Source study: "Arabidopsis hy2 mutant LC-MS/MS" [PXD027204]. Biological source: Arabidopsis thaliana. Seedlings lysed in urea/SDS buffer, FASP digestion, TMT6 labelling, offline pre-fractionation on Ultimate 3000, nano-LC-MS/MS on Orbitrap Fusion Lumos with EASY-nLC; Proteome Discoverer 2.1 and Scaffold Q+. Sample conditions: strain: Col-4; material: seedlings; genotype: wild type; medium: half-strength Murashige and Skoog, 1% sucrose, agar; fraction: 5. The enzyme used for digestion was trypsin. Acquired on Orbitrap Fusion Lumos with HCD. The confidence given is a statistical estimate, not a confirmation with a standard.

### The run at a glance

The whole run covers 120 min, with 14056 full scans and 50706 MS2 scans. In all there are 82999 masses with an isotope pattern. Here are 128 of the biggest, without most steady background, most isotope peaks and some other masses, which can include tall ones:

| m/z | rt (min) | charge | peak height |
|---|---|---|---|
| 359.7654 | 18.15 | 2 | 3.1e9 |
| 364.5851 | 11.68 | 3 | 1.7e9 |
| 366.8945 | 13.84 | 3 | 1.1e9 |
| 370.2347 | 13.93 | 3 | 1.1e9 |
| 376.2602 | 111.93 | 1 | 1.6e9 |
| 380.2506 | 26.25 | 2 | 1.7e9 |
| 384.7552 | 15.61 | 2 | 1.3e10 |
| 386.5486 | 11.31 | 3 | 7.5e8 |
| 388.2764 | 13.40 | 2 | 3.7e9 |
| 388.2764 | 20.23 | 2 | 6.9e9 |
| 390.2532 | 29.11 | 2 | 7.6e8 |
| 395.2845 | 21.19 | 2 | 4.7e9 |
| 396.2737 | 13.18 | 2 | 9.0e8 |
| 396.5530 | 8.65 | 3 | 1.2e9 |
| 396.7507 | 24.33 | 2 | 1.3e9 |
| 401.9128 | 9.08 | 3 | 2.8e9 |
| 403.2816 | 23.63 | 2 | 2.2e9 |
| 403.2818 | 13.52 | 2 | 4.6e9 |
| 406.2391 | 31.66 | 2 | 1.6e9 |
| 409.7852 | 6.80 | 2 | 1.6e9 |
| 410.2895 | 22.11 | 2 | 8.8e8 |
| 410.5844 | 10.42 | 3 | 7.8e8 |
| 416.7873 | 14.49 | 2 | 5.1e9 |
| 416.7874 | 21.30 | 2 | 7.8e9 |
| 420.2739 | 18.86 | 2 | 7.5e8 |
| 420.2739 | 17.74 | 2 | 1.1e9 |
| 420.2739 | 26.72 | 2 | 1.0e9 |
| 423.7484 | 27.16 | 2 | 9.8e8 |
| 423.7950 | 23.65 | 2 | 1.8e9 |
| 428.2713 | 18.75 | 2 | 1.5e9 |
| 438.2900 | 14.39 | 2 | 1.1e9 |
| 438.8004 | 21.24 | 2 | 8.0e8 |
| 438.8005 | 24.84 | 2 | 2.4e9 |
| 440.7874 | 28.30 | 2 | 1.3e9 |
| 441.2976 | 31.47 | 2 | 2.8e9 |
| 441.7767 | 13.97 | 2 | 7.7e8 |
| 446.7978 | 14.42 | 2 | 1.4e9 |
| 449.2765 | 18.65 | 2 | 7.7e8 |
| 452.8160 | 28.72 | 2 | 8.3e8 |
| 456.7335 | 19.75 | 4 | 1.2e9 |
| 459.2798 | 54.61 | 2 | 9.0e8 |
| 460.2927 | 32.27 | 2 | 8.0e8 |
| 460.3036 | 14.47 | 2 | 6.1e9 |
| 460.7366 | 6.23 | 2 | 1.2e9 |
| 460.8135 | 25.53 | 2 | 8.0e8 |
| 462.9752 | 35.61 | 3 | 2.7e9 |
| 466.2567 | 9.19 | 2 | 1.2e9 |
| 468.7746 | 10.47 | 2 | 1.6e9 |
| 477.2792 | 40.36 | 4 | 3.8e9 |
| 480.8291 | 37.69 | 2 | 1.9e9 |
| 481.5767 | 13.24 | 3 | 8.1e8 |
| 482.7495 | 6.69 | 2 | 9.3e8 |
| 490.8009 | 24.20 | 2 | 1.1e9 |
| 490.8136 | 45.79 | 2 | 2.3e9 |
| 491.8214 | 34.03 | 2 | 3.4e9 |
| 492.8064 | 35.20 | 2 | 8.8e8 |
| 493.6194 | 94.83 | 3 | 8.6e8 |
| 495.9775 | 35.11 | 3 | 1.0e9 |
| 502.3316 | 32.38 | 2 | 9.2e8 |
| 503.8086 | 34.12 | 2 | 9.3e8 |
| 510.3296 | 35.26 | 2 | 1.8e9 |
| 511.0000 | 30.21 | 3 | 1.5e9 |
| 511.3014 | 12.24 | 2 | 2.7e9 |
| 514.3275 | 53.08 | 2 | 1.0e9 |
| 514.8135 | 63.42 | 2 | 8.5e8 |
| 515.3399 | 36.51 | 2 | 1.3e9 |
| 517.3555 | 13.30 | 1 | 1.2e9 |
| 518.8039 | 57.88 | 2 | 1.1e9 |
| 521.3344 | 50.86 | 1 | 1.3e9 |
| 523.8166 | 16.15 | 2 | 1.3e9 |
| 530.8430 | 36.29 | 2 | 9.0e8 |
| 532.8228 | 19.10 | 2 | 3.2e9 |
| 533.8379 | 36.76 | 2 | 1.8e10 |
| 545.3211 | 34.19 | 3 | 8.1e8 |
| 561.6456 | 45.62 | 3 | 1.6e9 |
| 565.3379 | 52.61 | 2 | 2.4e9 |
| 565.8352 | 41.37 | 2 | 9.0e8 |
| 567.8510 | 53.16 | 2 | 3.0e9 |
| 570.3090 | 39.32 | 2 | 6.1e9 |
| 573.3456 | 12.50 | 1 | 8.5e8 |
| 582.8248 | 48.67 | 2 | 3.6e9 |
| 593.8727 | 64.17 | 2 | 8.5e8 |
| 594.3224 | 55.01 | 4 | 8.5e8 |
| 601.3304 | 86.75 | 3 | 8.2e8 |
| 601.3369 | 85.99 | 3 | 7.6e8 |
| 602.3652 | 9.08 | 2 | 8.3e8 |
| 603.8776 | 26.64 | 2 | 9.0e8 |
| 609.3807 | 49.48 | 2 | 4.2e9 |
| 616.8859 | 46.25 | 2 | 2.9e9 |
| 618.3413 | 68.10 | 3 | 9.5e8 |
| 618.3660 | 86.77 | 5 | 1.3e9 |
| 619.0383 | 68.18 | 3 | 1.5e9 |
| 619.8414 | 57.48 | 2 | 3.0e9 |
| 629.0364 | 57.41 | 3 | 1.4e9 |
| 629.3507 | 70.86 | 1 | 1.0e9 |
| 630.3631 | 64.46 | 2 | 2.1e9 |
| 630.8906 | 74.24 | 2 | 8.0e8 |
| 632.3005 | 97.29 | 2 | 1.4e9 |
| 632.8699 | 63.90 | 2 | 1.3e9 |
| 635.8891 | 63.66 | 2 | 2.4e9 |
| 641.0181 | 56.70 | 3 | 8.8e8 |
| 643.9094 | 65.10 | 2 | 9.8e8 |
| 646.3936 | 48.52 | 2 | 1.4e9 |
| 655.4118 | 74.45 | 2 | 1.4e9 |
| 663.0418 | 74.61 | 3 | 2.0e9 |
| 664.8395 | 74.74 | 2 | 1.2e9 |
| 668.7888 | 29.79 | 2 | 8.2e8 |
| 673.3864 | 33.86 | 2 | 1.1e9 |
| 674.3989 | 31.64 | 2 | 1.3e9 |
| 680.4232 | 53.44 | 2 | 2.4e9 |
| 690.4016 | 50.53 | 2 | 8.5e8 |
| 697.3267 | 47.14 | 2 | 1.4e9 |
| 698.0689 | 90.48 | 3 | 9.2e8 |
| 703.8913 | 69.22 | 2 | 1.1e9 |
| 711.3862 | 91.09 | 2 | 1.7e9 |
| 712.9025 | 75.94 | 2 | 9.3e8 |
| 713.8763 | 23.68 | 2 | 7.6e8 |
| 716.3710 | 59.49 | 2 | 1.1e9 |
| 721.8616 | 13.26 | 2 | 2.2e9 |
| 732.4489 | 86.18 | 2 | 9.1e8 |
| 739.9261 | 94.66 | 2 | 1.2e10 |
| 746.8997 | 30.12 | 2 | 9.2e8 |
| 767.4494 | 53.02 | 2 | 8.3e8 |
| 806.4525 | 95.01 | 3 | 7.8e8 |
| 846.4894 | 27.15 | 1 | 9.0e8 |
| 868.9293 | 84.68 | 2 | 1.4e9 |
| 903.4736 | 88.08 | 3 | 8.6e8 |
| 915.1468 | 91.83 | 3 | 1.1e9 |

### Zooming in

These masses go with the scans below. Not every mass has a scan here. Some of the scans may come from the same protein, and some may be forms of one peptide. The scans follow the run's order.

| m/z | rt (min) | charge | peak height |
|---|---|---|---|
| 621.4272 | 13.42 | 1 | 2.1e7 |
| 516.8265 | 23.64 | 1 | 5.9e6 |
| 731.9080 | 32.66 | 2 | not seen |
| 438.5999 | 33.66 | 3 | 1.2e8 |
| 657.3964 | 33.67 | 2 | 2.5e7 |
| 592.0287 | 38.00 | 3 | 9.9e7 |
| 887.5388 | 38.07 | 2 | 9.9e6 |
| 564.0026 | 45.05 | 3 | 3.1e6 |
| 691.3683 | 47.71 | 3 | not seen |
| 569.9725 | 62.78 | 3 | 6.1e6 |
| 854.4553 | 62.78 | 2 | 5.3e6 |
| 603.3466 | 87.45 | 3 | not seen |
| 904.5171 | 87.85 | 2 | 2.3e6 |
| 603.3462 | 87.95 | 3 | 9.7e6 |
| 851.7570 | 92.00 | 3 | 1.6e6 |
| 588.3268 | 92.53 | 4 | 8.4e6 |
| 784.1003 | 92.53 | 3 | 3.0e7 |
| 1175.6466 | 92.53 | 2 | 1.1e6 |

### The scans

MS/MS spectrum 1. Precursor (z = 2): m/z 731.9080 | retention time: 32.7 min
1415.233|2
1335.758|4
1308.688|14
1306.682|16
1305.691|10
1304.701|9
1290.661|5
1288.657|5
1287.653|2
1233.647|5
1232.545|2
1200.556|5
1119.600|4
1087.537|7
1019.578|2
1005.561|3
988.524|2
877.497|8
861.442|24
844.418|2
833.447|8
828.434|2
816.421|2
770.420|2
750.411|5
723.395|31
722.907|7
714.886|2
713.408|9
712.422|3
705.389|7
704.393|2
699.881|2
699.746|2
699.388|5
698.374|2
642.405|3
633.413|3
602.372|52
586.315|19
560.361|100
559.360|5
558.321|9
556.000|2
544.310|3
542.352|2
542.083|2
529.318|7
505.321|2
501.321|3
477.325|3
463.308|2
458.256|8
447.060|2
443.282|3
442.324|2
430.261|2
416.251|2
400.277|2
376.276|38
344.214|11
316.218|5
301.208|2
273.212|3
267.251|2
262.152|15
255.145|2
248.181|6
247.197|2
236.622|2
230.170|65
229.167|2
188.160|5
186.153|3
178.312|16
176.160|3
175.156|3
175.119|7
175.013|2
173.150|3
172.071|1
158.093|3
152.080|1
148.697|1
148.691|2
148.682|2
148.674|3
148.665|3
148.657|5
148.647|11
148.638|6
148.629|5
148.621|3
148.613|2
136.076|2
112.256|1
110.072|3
Best match: [TMT6plex]-NNQFQPEK[TMT6plex]
Confidence: 98%
Runners-up: none in contention
Source protein: Peroxiredoxin Q, chloroplastic (PRXQ, Q9LU86)
Peak annotations:
y1: 376.276
y2: 505.321
y3: 602.372
y5: 877.497
y6: 1005.561
y7: 1119.600
b1: 344.214
b2: 458.256
b3: 586.315
b5: 861.442
b7: 1087.537
y4-H2O: 712.422
y4-NH3: 713.408
y6-NH3: 988.524
b5-NH3: 844.418
a1: 316.218
a2: 430.261
a3: 558.321
a5: 833.447
prec-H2O(2+): 722.907
prec-NH3(2+): 723.395
whole tag: 230.170

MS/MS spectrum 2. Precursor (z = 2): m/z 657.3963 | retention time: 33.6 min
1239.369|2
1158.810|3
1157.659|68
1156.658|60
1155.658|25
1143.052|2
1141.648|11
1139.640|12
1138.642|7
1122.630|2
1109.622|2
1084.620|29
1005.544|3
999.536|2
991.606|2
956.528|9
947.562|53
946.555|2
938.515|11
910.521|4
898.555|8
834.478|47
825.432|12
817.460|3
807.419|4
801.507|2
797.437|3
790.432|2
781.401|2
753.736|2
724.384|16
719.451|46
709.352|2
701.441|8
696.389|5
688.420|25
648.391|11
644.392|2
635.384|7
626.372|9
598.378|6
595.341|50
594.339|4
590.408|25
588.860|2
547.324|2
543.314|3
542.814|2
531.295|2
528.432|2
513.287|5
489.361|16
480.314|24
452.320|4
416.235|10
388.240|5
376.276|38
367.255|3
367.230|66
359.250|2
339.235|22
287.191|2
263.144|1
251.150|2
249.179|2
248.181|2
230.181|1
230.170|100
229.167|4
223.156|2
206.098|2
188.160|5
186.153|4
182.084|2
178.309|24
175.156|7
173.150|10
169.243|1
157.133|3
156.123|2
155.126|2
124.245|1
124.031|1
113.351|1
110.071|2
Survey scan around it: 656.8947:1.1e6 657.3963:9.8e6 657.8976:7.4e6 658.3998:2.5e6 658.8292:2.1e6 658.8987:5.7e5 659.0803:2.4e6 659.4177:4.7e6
Best match: [TMT6plex]-HIDETLK[TMT6plex]
Confidence: 99%
Runners-up: none in contention
Source protein: Peroxiredoxin Q, chloroplastic (PRXQ, Q9LU86)
Peak annotations:
y1: 376.276
y2: 489.361
y3: 590.408
y4: 719.451
y5: 834.478
y6: 947.562
b1: 367.230
b2: 480.314
b3: 595.341
b4: 724.384
b5: 825.432
b6: 938.515
y1-NH3: 359.250
y4-H2O: 701.441
b5-H2O: 807.419
a1: 339.235
a2: 452.320
a4: 696.389
a5: 797.437
a6: 910.521
prec-H2O(2+): 648.391
imm H: 110.071
whole tag: 230.170

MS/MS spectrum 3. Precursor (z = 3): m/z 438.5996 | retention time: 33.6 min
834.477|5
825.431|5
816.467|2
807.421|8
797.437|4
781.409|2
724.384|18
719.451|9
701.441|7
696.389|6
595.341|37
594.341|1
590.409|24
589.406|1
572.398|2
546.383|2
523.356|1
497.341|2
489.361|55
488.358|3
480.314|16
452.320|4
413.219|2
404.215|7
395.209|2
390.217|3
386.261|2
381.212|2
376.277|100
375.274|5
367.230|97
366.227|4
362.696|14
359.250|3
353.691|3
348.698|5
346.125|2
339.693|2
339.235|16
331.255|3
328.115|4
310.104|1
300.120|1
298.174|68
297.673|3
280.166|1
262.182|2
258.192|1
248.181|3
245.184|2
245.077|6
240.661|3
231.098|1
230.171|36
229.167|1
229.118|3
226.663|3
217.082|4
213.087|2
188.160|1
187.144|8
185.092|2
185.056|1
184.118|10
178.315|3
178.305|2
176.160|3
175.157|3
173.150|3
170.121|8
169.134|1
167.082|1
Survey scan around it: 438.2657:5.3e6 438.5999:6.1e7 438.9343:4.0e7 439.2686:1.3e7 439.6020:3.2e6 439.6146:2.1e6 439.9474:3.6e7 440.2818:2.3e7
The same neutral mass as scan 2, in a different charge state and at about the same time. Recurring here: that scan's b3, b4, b5, y1, y2, y3, y4 and y5.
Best match: [TMT6plex]-HIDETLK[TMT6plex]
Confidence: 99%
Runners-up: none in contention
Source protein: Peroxiredoxin Q, chloroplastic (PRXQ, Q9LU86)
Peak annotations:
y1: 376.277
y2: 489.361
y2(2+): 245.184
y3: 590.409
y4: 719.451
y5: 834.477
b1: 367.230
b1(2+): 184.118
b2: 480.314
b2(2+): 240.661
b3: 595.341
b3(2+): 298.174
b4: 724.384
b4(2+): 362.696
b5: 825.431
b5(2+): 413.219
y1-NH3: 359.250
y3-H2O: 572.398
y4-H2O: 701.441
y5-H2O: 816.467
b4-H2O(2+): 353.691
b5-H2O: 807.421
b5-H2O(2+): 404.215
a1: 339.235
a2: 452.320
a4: 696.389
a5: 797.437
int(ET-H2O): 213.087
int(DE-CO): 217.082
int(ID): 229.118
int(ET): 231.098
int(DE): 245.077
int(DET-H2O): 328.115
int(DET): 346.125
whole tag: 230.171

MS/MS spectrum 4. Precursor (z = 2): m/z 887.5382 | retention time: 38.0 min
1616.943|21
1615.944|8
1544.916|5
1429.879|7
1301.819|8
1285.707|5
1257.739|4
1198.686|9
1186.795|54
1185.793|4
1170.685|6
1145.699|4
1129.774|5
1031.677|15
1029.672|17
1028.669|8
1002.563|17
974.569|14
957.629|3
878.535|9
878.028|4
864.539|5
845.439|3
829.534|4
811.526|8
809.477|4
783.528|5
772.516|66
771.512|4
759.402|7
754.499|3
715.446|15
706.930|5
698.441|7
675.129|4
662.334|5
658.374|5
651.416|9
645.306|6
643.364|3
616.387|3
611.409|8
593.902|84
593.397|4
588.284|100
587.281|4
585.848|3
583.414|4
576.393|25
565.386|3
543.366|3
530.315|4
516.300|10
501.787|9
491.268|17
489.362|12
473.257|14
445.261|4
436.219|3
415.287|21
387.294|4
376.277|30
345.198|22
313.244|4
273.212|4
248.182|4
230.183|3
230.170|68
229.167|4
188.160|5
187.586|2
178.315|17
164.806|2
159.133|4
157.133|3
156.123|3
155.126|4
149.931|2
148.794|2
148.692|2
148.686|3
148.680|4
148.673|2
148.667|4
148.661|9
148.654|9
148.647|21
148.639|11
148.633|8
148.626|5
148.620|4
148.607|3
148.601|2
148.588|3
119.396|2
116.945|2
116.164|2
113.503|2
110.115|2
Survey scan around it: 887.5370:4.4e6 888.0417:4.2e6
Best match: [TMT6plex]-DQN[Deamidated]GK[TMT6plex]PVSLK[TMT6plex]
Confidence: 99%
Runners-up: none in contention
Source protein: Peroxiredoxin Q, chloroplastic (PRXQ, Q9LU86)
Peak annotations:
y1: 376.277
y2: 489.362
y3: 576.393
y5: 772.516
y6: 1129.774
y6(2+): 565.386
y7: 1186.795
y7(2+): 593.902
y8: 1301.819
y8(2+): 651.416
y9: 1429.879
y9(2+): 715.446
b1: 345.198
b2: 473.257
b3: 588.284
b4: 645.306
b5: 1002.563
b5(2+): 501.787
b7: 1198.686
b8(2+): 643.364
y5-H2O: 754.499
y9-NH3(2+): 706.930
a2: 445.261
a5: 974.569
a7: 1170.685
prec-H2O(2+): 878.535
int(GK[TMT6plex]-CO): 387.294
int(GK[TMT6plex]): 415.287
int(N[Deamidated]GK[TMT6plex]): 530.315
int(GK[TMT6plex]PV): 611.409
int(QN[Deamidated]GK[TMT6plex]): 658.374
whole tag: 230.170

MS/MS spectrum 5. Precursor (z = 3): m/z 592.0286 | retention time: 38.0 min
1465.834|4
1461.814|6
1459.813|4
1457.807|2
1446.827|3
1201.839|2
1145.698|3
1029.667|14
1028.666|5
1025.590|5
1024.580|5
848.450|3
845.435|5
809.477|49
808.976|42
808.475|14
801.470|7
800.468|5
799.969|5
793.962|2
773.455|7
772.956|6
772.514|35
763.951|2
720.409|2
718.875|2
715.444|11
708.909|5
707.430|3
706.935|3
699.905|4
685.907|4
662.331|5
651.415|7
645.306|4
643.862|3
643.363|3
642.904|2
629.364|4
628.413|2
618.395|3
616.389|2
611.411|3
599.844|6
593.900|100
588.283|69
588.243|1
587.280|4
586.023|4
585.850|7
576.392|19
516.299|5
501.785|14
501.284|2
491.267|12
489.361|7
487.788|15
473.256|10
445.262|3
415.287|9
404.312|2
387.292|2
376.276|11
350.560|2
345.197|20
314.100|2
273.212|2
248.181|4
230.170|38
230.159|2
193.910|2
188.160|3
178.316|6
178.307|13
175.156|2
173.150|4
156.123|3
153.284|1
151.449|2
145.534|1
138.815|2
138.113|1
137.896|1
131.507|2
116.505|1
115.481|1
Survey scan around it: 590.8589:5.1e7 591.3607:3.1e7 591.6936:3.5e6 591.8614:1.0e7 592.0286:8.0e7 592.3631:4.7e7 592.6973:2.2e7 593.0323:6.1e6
Same neutral mass as scan 4, in a different charge state and at about the same time. The peaks in common include scan 4's b8(2+), y1, y2, y3, y5, y7(2+), y8(2+) and y9(2+).
Best match: [TMT6plex]-DQN[Deamidated]GK[TMT6plex]PVSLK[TMT6plex]
Confidence: 99%
Runners-up: none in contention
Source protein: Peroxiredoxin Q, chloroplastic (PRXQ, Q9LU86)
Peak annotations:
y1: 376.276
y2: 489.361
y3: 576.392
y5: 772.514
y7(2+): 593.900
y8(2+): 651.415
y9(2+): 715.444
b1: 345.197
b2: 473.256
b3: 588.283
b4: 645.306
b5(2+): 501.785
b7(2+): 599.844
b8(2+): 643.363
b9(2+): 699.905
y8-NH3(2+): 642.904
y9-NH3(2+): 706.935
a2: 445.262
prec-H2O(3+): 586.023
int(GK[TMT6plex]-CO): 387.292
int(GK[TMT6plex]): 415.287
int(GK[TMT6plex]PV): 611.411
whole tag: 230.170
b8(2+) iso1: 643.862
y9-NH3(2+) iso1: 707.430

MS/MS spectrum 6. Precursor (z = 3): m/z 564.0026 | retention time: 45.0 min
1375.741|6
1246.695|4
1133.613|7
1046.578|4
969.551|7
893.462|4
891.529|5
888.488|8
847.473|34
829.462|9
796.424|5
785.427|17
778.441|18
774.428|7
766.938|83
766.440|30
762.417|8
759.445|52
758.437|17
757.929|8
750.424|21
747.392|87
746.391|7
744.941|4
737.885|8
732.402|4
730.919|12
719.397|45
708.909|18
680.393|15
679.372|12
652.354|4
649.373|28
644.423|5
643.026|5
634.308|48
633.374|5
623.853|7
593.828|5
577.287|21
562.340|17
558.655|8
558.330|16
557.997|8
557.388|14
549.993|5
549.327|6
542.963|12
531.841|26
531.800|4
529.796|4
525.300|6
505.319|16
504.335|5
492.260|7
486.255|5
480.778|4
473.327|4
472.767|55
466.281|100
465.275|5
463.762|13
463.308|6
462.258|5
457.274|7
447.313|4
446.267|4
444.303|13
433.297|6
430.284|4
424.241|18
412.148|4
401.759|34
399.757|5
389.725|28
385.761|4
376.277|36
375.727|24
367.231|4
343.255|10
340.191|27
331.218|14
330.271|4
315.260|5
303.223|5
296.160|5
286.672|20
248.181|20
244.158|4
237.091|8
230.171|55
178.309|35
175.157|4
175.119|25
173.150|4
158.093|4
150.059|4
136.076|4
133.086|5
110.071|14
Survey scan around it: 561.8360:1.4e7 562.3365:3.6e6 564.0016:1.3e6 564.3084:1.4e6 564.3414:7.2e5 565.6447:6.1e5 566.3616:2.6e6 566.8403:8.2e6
Best match: [TMT6plex]-TLLSDEGNK[TMT6plex]VR
Confidence: 99%
Runners-up: none in contention
Source protein: Peroxiredoxin Q, chloroplastic (PRXQ, Q9LU86)
Peak annotations:
y1: 175.119
y5(2+): 401.759
y6(2+): 466.281
y7: 1046.578
y8: 1133.613
y9: 1246.695
y9(2+): 623.853
y10(2+): 680.393
b1: 331.218
b2: 444.303
b3: 557.388
b4: 644.423
b5: 759.445
b6: 888.488
b9(2+): 708.909
b10(2+): 758.437
y1-NH3: 158.093
y6-H2O(2+): 457.274
a1: 303.223
prec-H2O(3+): 557.997
prec-NH3(3+): 558.330
whole tag: 230.171

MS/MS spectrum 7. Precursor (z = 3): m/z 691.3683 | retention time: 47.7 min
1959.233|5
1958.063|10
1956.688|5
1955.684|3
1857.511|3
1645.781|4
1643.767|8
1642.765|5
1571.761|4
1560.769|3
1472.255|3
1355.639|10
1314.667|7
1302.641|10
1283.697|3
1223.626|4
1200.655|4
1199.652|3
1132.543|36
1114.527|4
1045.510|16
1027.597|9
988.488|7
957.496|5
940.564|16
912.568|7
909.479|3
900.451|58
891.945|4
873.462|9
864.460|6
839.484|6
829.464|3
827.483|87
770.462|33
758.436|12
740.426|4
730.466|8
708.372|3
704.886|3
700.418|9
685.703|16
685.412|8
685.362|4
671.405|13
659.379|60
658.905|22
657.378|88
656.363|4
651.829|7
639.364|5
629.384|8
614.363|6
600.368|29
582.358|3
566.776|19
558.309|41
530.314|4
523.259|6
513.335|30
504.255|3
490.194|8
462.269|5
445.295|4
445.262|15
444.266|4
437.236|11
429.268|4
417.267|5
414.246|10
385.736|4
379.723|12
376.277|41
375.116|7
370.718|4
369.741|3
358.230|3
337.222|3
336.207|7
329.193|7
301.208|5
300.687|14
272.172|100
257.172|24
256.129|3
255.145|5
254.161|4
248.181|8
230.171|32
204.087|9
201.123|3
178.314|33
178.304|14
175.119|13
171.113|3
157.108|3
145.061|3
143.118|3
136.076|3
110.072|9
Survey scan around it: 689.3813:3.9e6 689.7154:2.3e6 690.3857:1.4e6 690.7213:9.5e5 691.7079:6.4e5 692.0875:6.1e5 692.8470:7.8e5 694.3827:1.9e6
Best match: [TMT6plex]-AGAEVIGISGDDSASHK[TMT6plex]
Confidence: 90%
Runners-up: none in contention
Source protein: Peroxiredoxin Q, chloroplastic (PRXQ, Q9LU86)
Peak annotations:
y1: 376.277
y2: 513.335
y2(2+): 257.172
y3: 600.368
y3(2+): 300.687
y4: 671.405
y4(2+): 336.207
y5: 758.436
y5(2+): 379.723
y6: 873.462
y6(2+): 437.236
y7: 988.488
y8: 1045.510
y8(2+): 523.259
y9: 1132.543
y9(2+): 566.776
y11: 1302.641
y11(2+): 651.829
y12(2+): 708.372
b1: 301.208
b2: 358.230
b3: 429.268
b4: 558.309
b5: 657.378
b6: 770.462
b7: 827.483
b8: 940.564
b9: 1027.597
b11: 1199.652
b12: 1314.667
y3-H2O: 582.358
y5-H2O: 740.426
y5-H2O(2+): 370.718
y9-H2O: 1114.527
b5-H2O: 639.364
a4: 530.314
a5: 629.384
a8: 912.568
prec-NH3(3+): 685.703
int(IG-CO): 143.118
int(SG): 145.061
int(IG): 171.113
int(IS): 201.123
int(SGDD): 375.116
imm H: 110.072
whole tag: 230.171
b11 iso1: 1200.655

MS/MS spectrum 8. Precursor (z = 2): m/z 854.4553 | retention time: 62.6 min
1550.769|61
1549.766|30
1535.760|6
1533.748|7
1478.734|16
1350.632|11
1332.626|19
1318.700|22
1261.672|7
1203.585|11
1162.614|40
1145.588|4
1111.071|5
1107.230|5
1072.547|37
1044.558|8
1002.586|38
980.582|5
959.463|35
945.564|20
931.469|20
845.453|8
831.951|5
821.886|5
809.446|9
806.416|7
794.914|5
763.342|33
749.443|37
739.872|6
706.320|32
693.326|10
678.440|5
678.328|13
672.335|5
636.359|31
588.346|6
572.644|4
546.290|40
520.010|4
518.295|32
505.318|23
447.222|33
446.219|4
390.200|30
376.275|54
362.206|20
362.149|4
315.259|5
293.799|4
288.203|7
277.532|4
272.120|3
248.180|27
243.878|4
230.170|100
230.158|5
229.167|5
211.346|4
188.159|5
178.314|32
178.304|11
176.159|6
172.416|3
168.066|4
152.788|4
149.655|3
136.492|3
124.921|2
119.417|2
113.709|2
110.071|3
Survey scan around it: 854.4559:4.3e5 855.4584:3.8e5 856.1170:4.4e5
Best match: [TMT6plex]-C[Carbamidomethyl]GVC[Carbamidomethyl]GPVLMEK[TMT6plex]
Confidence: 99%
Runners-up: none in contention
Source protein: Sucrase/ferredoxin-like family protein (At3g27570, F4IWK4)
Peak annotations:
y1: 376.275
y2: 505.318
y3: 636.359
y4: 749.443
y6: 945.564
y7: 1002.586
y8: 1162.614
y9: 1261.672
y10: 1318.700
b1: 390.200
b2: 447.222
b3: 546.290
b4: 706.320
b5: 763.342
b7: 959.463
b8: 1072.547
b9: 1203.585
b10: 1332.626
y8-NH3: 1145.588
a1: 362.206
a3: 518.295
a4: 678.328
a7: 931.469
a8: 1044.558
prec-H2O(2+): 845.453
whole tag: 230.170

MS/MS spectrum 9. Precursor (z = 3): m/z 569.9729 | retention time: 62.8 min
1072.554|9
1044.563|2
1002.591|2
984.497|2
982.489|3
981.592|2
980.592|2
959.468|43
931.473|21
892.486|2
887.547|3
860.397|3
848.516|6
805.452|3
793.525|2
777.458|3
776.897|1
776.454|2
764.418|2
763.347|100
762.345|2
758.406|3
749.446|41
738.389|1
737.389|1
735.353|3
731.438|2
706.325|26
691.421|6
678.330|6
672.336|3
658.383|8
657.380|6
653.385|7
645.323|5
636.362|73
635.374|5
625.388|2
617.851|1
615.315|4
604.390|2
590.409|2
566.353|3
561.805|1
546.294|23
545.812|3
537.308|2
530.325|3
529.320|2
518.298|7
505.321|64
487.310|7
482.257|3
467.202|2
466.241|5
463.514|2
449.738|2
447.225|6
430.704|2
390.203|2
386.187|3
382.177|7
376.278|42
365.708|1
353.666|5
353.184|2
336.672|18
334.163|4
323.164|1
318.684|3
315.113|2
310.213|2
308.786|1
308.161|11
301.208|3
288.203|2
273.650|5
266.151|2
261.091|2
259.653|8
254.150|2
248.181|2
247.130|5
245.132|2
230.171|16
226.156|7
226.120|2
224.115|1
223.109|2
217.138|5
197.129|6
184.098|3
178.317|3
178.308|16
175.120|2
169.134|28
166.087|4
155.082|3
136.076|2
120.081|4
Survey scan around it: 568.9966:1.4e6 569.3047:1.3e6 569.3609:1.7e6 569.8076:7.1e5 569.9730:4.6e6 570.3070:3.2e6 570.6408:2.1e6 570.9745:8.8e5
Same neutral mass as scan 8, at another charge and at about the same time. Shared peaks include that scan's b5, b7, b8, y1, y2, y3, y4 and y7.
Best match: [TMT6plex]-C[Carbamidomethyl]GVC[Carbamidomethyl]GPVLMEK[TMT6plex]
Confidence: 99%
Runners-up: none in contention
Source protein: Sucrase/ferredoxin-like family protein (At3g27570, F4IWK4)
Peak annotations:
y1: 376.278
y2: 505.321
y3: 636.362
y3(2+): 318.684
y4: 749.446
y5: 848.516
y7: 1002.591
b1: 390.203
b2: 447.225
b3: 546.294
b4: 706.325
b5: 763.347
b6: 860.397
b7: 959.468
b8: 1072.554
y2-H2O: 487.310
y4-H2O: 731.438
a3: 518.298
a4: 678.330
a5: 735.353
a7: 931.473
a8: 1044.563
int(GP): 155.082
int(PV-CO): 169.134
int(PV): 197.129
int(LM-CO): 217.138
int(LM): 245.132
int(GPV): 254.150
int(ME): 261.091
int(PVL): 310.213
int(C[Carbamidomethyl]GP): 315.113
whole tag: 230.171

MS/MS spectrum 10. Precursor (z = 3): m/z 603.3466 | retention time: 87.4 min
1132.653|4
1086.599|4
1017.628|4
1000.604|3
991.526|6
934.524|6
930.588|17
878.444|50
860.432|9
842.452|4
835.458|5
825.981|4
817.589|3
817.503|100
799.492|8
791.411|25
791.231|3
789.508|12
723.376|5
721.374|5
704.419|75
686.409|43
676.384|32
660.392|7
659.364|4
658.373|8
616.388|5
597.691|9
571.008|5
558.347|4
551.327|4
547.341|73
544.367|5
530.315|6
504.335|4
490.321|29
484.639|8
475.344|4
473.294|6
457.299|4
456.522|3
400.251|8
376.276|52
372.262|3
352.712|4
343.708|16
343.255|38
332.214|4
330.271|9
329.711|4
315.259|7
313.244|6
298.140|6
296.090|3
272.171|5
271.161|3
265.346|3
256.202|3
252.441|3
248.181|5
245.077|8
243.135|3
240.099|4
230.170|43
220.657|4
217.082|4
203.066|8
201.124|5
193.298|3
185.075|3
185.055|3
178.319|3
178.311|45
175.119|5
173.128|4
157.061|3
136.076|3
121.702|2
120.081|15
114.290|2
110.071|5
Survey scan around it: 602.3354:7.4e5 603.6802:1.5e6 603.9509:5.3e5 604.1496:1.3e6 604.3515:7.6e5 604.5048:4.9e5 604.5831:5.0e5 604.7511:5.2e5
Best match: [TMT6plex]-LPYTLLSDEGNK[TMT6plex]
Confidence: 99%
Runners-up: none in contention
Source protein: Peroxiredoxin Q, chloroplastic (PRXQ, Q9LU86)
Peak annotations:
y1: 376.276
y2: 490.321
y3: 547.341
y4: 676.384
y5: 791.411
y6: 878.444
y7: 991.526
b1: 343.255
b4: 704.419
b5: 817.503
b6: 930.588
b7: 1017.628
b8: 1132.653
y2-NH3: 473.294
y3-NH3: 530.315
y4-H2O: 658.373
y4-NH3: 659.364
y6-H2O: 860.432
y8-H2O: 1086.599
b4-H2O: 686.409
b5-H2O: 799.492
a1: 315.259
a5: 789.508
int(LS-CO): 173.128
int(SD-H2O): 185.055
int(LS): 201.124
int(SD): 203.066
int(DE-CO): 217.082
int(DE): 245.077
imm Y: 136.076
whole tag: 230.170

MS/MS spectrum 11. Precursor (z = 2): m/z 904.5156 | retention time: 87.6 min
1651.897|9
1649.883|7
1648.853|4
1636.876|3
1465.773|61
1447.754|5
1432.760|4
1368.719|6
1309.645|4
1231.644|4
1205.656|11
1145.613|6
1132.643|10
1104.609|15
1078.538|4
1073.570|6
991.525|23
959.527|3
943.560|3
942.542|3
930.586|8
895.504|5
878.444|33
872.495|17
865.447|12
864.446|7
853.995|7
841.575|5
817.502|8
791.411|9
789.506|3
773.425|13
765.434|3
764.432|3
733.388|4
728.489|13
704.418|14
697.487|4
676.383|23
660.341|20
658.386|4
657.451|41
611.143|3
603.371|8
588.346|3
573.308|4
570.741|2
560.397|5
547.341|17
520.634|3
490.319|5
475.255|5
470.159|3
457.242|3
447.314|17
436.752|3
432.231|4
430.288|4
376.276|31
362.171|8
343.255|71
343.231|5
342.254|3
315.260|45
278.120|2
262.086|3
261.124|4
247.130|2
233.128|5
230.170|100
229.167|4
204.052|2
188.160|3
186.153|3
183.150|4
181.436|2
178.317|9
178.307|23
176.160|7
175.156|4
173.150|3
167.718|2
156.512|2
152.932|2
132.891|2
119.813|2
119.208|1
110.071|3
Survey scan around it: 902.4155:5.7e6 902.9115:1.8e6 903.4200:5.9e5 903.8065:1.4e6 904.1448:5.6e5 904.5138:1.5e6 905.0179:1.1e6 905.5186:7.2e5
Same neutral mass as scan 10, in a different charge state and at about the same time. The peaks in common include scan 10's b8, y1, y2, y3, y4, y5, y6 and y7.
Best match: [TMT6plex]-LPYTLLSDEGNK[TMT6plex]
Confidence: 99%
Runners-up: none in contention
Source protein: Peroxiredoxin Q, chloroplastic (PRXQ, Q9LU86)
Peak annotations:
y1: 376.276
y2: 490.319
y3: 547.341
y4: 676.383
y5: 791.411
y6: 878.444
y7: 991.525
y8: 1104.609
y9: 1205.656
y10: 1368.719
y11: 1465.773
y11(2+): 733.388
b1: 343.255
b3: 603.371
b4: 704.418
b5: 817.502
b6: 930.586
b8: 1132.643
b11: 1432.760
y11-H2O: 1447.754
a1: 315.260
a5: 789.506
prec-H2O(2+): 895.504
int(PY-CO): 233.128
int(PY): 261.124
int(PYT): 362.171
int(PYTL): 475.255
whole tag: 230.170
Apparently also in the isolation window: [TMT6plex]-SDLDIVSNASC[Carbamidomethyl]TTNC[Carbamidomethyl]LAPLAK[TMT6plex] (3+), giving b2 432.231, y2 447.314, y3 560.397, y4 657.451, b4 660.341, y5 728.489, b5 773.425, y6 841.575, b6 872.495, b7 959.527, b8 1073.570, b10 1231.644

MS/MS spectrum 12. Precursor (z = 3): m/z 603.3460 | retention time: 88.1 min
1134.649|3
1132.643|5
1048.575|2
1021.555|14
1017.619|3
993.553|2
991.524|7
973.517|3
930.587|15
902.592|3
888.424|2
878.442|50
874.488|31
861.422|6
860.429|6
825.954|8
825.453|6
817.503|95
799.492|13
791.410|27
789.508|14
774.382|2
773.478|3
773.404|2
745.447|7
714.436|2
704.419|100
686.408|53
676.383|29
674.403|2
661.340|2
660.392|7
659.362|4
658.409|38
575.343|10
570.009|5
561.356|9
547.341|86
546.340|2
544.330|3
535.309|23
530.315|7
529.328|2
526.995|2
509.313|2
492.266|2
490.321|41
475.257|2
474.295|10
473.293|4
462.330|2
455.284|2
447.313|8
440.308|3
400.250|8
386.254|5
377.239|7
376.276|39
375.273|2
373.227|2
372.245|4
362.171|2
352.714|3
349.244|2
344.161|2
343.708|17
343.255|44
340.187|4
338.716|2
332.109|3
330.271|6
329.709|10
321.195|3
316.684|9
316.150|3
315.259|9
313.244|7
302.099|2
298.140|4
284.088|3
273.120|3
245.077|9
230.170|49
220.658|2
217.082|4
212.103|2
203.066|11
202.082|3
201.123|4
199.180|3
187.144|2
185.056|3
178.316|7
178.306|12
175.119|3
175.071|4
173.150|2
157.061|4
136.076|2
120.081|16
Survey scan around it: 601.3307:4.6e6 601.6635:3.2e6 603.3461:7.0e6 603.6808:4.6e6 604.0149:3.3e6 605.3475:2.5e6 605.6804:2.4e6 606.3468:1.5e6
The same neutral mass as scan 11, in a different charge state and at about the same time. The peaks in common include that scan's b8, y1, y2, y3, y4, y5, y6 and y7.
Best match: [TMT6plex]-LPYTLLSDEGNK[TMT6plex]
Confidence: 99%
Runners-up: none in contention
Source protein: Peroxiredoxin Q, chloroplastic (PRXQ, Q9LU86)
Peak annotations:
y1: 376.276
y2: 490.321
y3: 547.341
y4: 676.383
y5: 791.410
y6: 878.442
y7: 991.524
b1: 343.255
b2: 440.308
b4: 704.419
b5: 817.503
b6: 930.587
b7: 1017.619
b8: 1132.643
y2-NH3: 473.293
y3-H2O: 529.328
y3-NH3: 530.315
y4-NH3: 659.362
y5-H2O: 773.404
y5-NH3: 774.382
y6-H2O: 860.429
y6-NH3: 861.422
y7-H2O: 973.517
b4-H2O: 686.408
b5-H2O: 799.492
a1: 315.259
a5: 789.508
a6: 902.592
int(SD-CO): 175.071
int(SD-H2O): 185.056
int(LS): 201.123
int(SD): 203.066
int(DE-CO): 217.082
int(DE): 245.077
int(DEG-H2O): 284.088
int(LSD-H2O): 298.140
int(DEG): 302.099
int(LSD): 316.150
int(SDE): 332.109
int(PYT-H2O): 344.161
int(PYT): 362.171
int(PYTL): 475.257
imm Y: 136.076
whole tag: 230.170

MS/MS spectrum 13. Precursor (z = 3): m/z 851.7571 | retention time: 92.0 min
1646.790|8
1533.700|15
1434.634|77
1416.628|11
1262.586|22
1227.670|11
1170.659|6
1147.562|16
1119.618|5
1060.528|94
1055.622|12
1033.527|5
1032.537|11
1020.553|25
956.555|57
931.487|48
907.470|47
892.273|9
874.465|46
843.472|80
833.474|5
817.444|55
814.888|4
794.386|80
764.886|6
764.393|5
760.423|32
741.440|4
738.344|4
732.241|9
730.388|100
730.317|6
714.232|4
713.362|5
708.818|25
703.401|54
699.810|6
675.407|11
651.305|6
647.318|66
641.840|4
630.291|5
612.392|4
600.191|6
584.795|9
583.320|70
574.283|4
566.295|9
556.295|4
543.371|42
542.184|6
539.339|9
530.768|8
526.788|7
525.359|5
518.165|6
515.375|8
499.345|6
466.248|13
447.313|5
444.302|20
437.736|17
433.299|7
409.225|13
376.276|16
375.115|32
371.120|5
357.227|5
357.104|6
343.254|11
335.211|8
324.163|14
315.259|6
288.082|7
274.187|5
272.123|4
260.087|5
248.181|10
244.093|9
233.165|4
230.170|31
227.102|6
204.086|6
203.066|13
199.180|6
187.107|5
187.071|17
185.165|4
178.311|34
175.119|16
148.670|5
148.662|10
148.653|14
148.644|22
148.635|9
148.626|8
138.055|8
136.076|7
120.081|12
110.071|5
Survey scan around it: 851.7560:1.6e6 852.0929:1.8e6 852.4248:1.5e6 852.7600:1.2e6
Best match: [TMT6plex]-LTVC[Carbamidomethyl]GGGGESDGDVLIFPEM[Oxidation]VR
Confidence: 99%
Runners-up: none in contention
Source protein: Sucrase/ferredoxin-like family protein (At3g27570, F4IWK4)
Peak annotations:
y1: 175.119
y2: 274.187
y5: 647.318
y5(2+): 324.163
y6: 794.386
y7: 907.470
y8: 1020.553
y9: 1119.618
b1: 343.254
b2: 444.302
b3: 543.371
b4: 703.401
b5: 760.423
b6: 817.444
b7: 874.465
b8: 931.487
b9: 1060.528
b10: 1147.562
b11: 1262.586
b13: 1434.634
b14: 1533.700
b15: 1646.790
y3-CH4SO: 357.227
y5-CH4SO: 583.320
y5-NH3: 630.291
y6-CH4SO: 730.388
y7-CH4SO: 843.472
y8-CH4SO: 956.555
y9-CH4SO: 1055.622
y10-CH4SO: 1170.659
y11-CH4SO: 1227.670
b3-H2O: 525.359
b13-H2O: 1416.628
a1: 315.259
a3: 515.375
a4: 675.407
a9: 1032.537
int(GE): 187.071
int(SD): 203.066
int(PE): 227.102
int(GGE): 244.093
int(SDG): 260.087
int(GDV): 272.123
int(DGD): 288.082
int(SDGD): 375.115
imm F: 120.081
whole tag: 230.170

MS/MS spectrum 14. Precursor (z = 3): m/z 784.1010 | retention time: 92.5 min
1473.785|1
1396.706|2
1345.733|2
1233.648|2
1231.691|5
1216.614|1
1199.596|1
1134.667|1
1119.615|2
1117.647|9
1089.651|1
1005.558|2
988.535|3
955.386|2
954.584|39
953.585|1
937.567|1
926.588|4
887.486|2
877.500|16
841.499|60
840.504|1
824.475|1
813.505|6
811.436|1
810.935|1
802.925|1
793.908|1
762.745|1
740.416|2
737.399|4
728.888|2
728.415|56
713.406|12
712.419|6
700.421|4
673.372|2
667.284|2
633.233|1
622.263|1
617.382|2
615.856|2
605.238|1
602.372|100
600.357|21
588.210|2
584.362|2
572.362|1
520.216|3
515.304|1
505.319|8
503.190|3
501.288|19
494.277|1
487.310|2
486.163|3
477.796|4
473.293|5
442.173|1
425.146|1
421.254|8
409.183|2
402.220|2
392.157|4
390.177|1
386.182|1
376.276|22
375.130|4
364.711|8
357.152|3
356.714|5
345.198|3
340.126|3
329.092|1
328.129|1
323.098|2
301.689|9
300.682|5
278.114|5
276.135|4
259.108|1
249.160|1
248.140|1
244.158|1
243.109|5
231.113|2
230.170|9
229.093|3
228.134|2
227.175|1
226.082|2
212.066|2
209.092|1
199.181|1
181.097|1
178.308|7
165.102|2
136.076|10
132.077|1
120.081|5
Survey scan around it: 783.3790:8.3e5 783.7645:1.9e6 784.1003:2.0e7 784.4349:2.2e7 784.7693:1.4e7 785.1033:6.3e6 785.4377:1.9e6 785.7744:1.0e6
Relative to scan 1, this peptide measures about 887.48 Da heavier. Shared peaks include scan 1's y1, y2, y3, y5 and y6. Moved by the same mass: that scan's b1 to 1231.691 (b9 here), b2 to 1345.733 (b10 here), b3 to 1473.785 (b11 here).
Best match: [TMT6plex]-N[Deamidated]GVVQLIYNNQFQPEK[TMT6plex]
Confidence: 99%
Runners-up: none in contention
Source protein: Peroxiredoxin Q, chloroplastic (PRXQ, Q9LU86)
Peak annotations:
y1: 376.276
y2: 505.319
y3: 602.372
y3(2+): 301.689
y5: 877.500
y6: 1005.558
y8: 1233.648
y9: 1396.706
b1: 345.198
b2: 402.220
b3: 501.288
b4: 600.357
b5: 728.415
b6: 841.499
b7: 954.584
b8: 1117.647
b9: 1231.691
b10: 1345.733
b11: 1473.785
y2-H2O: 487.310
y2-H2O(2+): 244.158
y3-H2O: 584.362
y4-H2O: 712.419
y4-NH3: 713.406
y4-H2O(2+): 356.714
y6-NH3: 988.535
y6-H2O(2+): 494.277
y8-NH3: 1216.614
b6-NH3: 824.475
a3: 473.293
a4: 572.362
a5: 700.421
a6: 813.505
a7: 926.588
a8: 1089.651
int(LI-CO): 199.181
int(LI): 227.175
int(VQ): 228.134
int(NN): 229.093
int(NQ): 243.109
int(QF-CO): 248.140
int(QF): 276.135
int(YN): 278.114
int(NNQ): 357.152
int(NQF): 390.177
int(YNN): 392.157
int(YNNQ): 520.216
imm F: 120.081
imm Y: 136.076
whole tag: 230.170

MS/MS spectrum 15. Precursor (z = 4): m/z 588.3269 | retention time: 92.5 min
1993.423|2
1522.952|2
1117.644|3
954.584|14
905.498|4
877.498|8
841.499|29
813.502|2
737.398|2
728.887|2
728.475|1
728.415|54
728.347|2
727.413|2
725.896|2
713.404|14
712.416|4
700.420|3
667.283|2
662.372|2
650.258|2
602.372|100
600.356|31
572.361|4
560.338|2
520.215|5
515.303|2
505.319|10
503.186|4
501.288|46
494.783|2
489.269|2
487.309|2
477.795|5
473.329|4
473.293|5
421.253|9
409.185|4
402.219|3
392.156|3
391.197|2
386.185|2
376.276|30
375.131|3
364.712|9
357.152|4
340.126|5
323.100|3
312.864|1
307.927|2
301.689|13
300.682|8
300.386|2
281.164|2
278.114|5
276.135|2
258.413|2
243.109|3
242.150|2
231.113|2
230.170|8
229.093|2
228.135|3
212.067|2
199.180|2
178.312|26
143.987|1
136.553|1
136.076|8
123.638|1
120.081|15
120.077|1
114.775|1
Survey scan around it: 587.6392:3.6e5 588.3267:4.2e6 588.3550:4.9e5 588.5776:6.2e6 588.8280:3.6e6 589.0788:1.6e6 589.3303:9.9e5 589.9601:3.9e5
Same neutral mass as scan 14, in a different charge state and at about the same time. Shared peaks include scan 14's b6, b7, b8, y1, y2, y3, y3(2+) and y5.
Best match: [TMT6plex]-N[Deamidated]GVVQLIYNNQFQPEK[TMT6plex]
Confidence: 98%
Runners-up: none in contention
Source protein: Peroxiredoxin Q, chloroplastic (PRXQ, Q9LU86)
Peak annotations:
y1: 376.276
y2: 505.319
y3: 602.372
y3(2+): 301.689
y5: 877.498
b2: 402.219
b3: 501.288
b4: 600.356
b5: 728.415
b6: 841.499
b7: 954.584
b8: 1117.644
y2-H2O: 487.309
y4-H2O: 712.416
y4-NH3: 713.404
a3: 473.293
a4: 572.361
a5: 700.420
a6: 813.502
int(VQ): 228.135
int(NN): 229.093
int(QL): 242.150
int(NQ): 243.109
int(QF): 276.135
int(YN): 278.114
int(NNQ): 357.152
int(IYN): 391.197
int(YNN): 392.156
int(YNNQ): 520.215
imm F: 120.081
imm Y: 136.076
whole tag: 230.170

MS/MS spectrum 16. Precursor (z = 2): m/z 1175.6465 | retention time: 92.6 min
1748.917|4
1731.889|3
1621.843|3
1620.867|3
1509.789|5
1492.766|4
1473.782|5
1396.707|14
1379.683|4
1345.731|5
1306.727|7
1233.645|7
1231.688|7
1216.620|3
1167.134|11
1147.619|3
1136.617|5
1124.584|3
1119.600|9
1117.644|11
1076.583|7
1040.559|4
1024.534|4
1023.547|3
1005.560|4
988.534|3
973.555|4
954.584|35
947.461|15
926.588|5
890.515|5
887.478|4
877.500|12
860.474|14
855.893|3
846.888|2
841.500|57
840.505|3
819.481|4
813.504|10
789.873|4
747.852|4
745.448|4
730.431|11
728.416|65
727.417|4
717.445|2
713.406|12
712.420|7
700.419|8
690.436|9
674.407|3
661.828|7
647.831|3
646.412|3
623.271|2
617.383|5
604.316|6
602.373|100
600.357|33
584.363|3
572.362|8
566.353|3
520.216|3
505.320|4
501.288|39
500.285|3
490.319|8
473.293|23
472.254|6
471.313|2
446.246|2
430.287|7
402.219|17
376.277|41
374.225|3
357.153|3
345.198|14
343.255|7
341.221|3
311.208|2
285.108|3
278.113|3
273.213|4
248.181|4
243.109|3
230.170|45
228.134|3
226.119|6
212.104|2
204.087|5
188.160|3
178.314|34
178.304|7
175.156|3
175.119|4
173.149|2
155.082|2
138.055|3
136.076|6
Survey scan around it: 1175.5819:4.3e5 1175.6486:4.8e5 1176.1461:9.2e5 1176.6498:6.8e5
The same neutral mass as scan 15, in a different charge state and at about the same time. Shared peaks include that scan's b5, b6, b7, b8, y1, y2, y3 and y5.
Best match: [TMT6plex]-N[Deamidated]GVVQLIYNNQFQPEK[TMT6plex]
Confidence: 99%
Runners-up: none in contention
Source protein: Peroxiredoxin Q, chloroplastic (PRXQ, Q9LU86)
Peak annotations:
y1: 376.277
y2: 505.320
y3: 602.373
y4: 730.431
y5: 877.500
y6: 1005.560
y7: 1119.600
y8: 1233.645
y9: 1396.707
y10: 1509.789
b1: 345.198
b2: 402.219
b3: 501.288
b4: 600.357
b5: 728.416
b6: 841.500
b7: 954.584
b8: 1117.644
b9: 1231.688
b10: 1345.731
b11: 1473.782
b12: 1620.867
b13: 1748.917
y3-H2O: 584.363
y4-H2O: 712.420
y4-NH3: 713.406
y5-NH3: 860.474
y6-NH3: 988.534
y8-NH3: 1216.620
y9-NH3: 1379.683
y10-NH3: 1492.766
b13-NH3: 1731.889
a2: 374.225
a3: 473.293
a4: 572.362
a5: 700.419
a6: 813.504
a7: 926.588
prec-NH3(2+): 1167.134
int(QP): 226.119
int(VQ): 228.134
int(NQ): 243.109
int(YN): 278.113
int(VQL): 341.221
int(NNQ): 357.153
int(YNNQ): 520.216
imm Y: 136.076
whole tag: 230.170

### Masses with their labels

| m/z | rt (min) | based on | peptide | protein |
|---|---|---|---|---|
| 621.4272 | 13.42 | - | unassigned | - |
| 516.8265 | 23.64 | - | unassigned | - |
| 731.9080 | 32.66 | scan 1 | [TMT6plex]-NNQFQPEK[TMT6plex] | PRXQ |
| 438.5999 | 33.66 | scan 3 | [TMT6plex]-HIDETLK[TMT6plex] | PRXQ |
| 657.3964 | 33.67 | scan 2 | [TMT6plex]-HIDETLK[TMT6plex] | PRXQ |
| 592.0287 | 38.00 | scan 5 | [TMT6plex]-DQN[Deamidated]GK[TMT6plex]PVSLK[TMT6plex] | PRXQ |
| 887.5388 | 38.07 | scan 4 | [TMT6plex]-DQN[Deamidated]GK[TMT6plex]PVSLK[TMT6plex] | PRXQ |
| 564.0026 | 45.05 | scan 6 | [TMT6plex]-TLLSDEGNK[TMT6plex]VR | PRXQ |
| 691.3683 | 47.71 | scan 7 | [TMT6plex]-AGAEVIGISGDDSASHK[TMT6plex] | PRXQ |
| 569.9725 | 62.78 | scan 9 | [TMT6plex]-C[Carbamidomethyl]GVC[Carbamidomethyl]GPVLMEK[TMT6plex] | Sucrase/ferredoxin-like family protein (F4IWK4) |
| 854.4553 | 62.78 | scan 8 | [TMT6plex]-C[Carbamidomethyl]GVC[Carbamidomethyl]GPVLMEK[TMT6plex] | Sucrase/ferredoxin-like family protein (F4IWK4) |
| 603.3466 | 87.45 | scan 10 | [TMT6plex]-LPYTLLSDEGNK[TMT6plex] | PRXQ |
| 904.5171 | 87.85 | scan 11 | [TMT6plex]-LPYTLLSDEGNK[TMT6plex] | PRXQ |
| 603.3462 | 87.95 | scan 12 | [TMT6plex]-LPYTLLSDEGNK[TMT6plex] | PRXQ |
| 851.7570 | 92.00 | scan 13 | [TMT6plex]-LTVC[Carbamidomethyl]GGGGESDGDVLIFPEM[Oxidation]VR | Sucrase/ferredoxin-like family protein (F4IWK4) |
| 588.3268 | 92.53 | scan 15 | [TMT6plex]-N[Deamidated]GVVQLIYNNQFQPEK[TMT6plex] | PRXQ |
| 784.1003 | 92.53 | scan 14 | [TMT6plex]-N[Deamidated]GVVQLIYNNQFQPEK[TMT6plex] | PRXQ |
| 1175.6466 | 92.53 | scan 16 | [TMT6plex]-N[Deamidated]GVVQLIYNNQFQPEK[TMT6plex] | PRXQ |

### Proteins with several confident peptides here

- Scans 1, 2, 3, 4, 5, 6, 7, 10, 11, 12, 14, 15 and 16: 7 peptides of Peroxiredoxin Q, chloroplastic (PRXQ, Q9LU86). These scans cover residues 82-91, 128-144, 152-165 and 189-211 of its 216 residues.
- Scans 8, 9 and 13: 2 peptides of Sucrase/ferredoxin-like family protein (At3g27570, F4IWK4). These scans cover residues 122-143 and 191-201 of its 379 residues.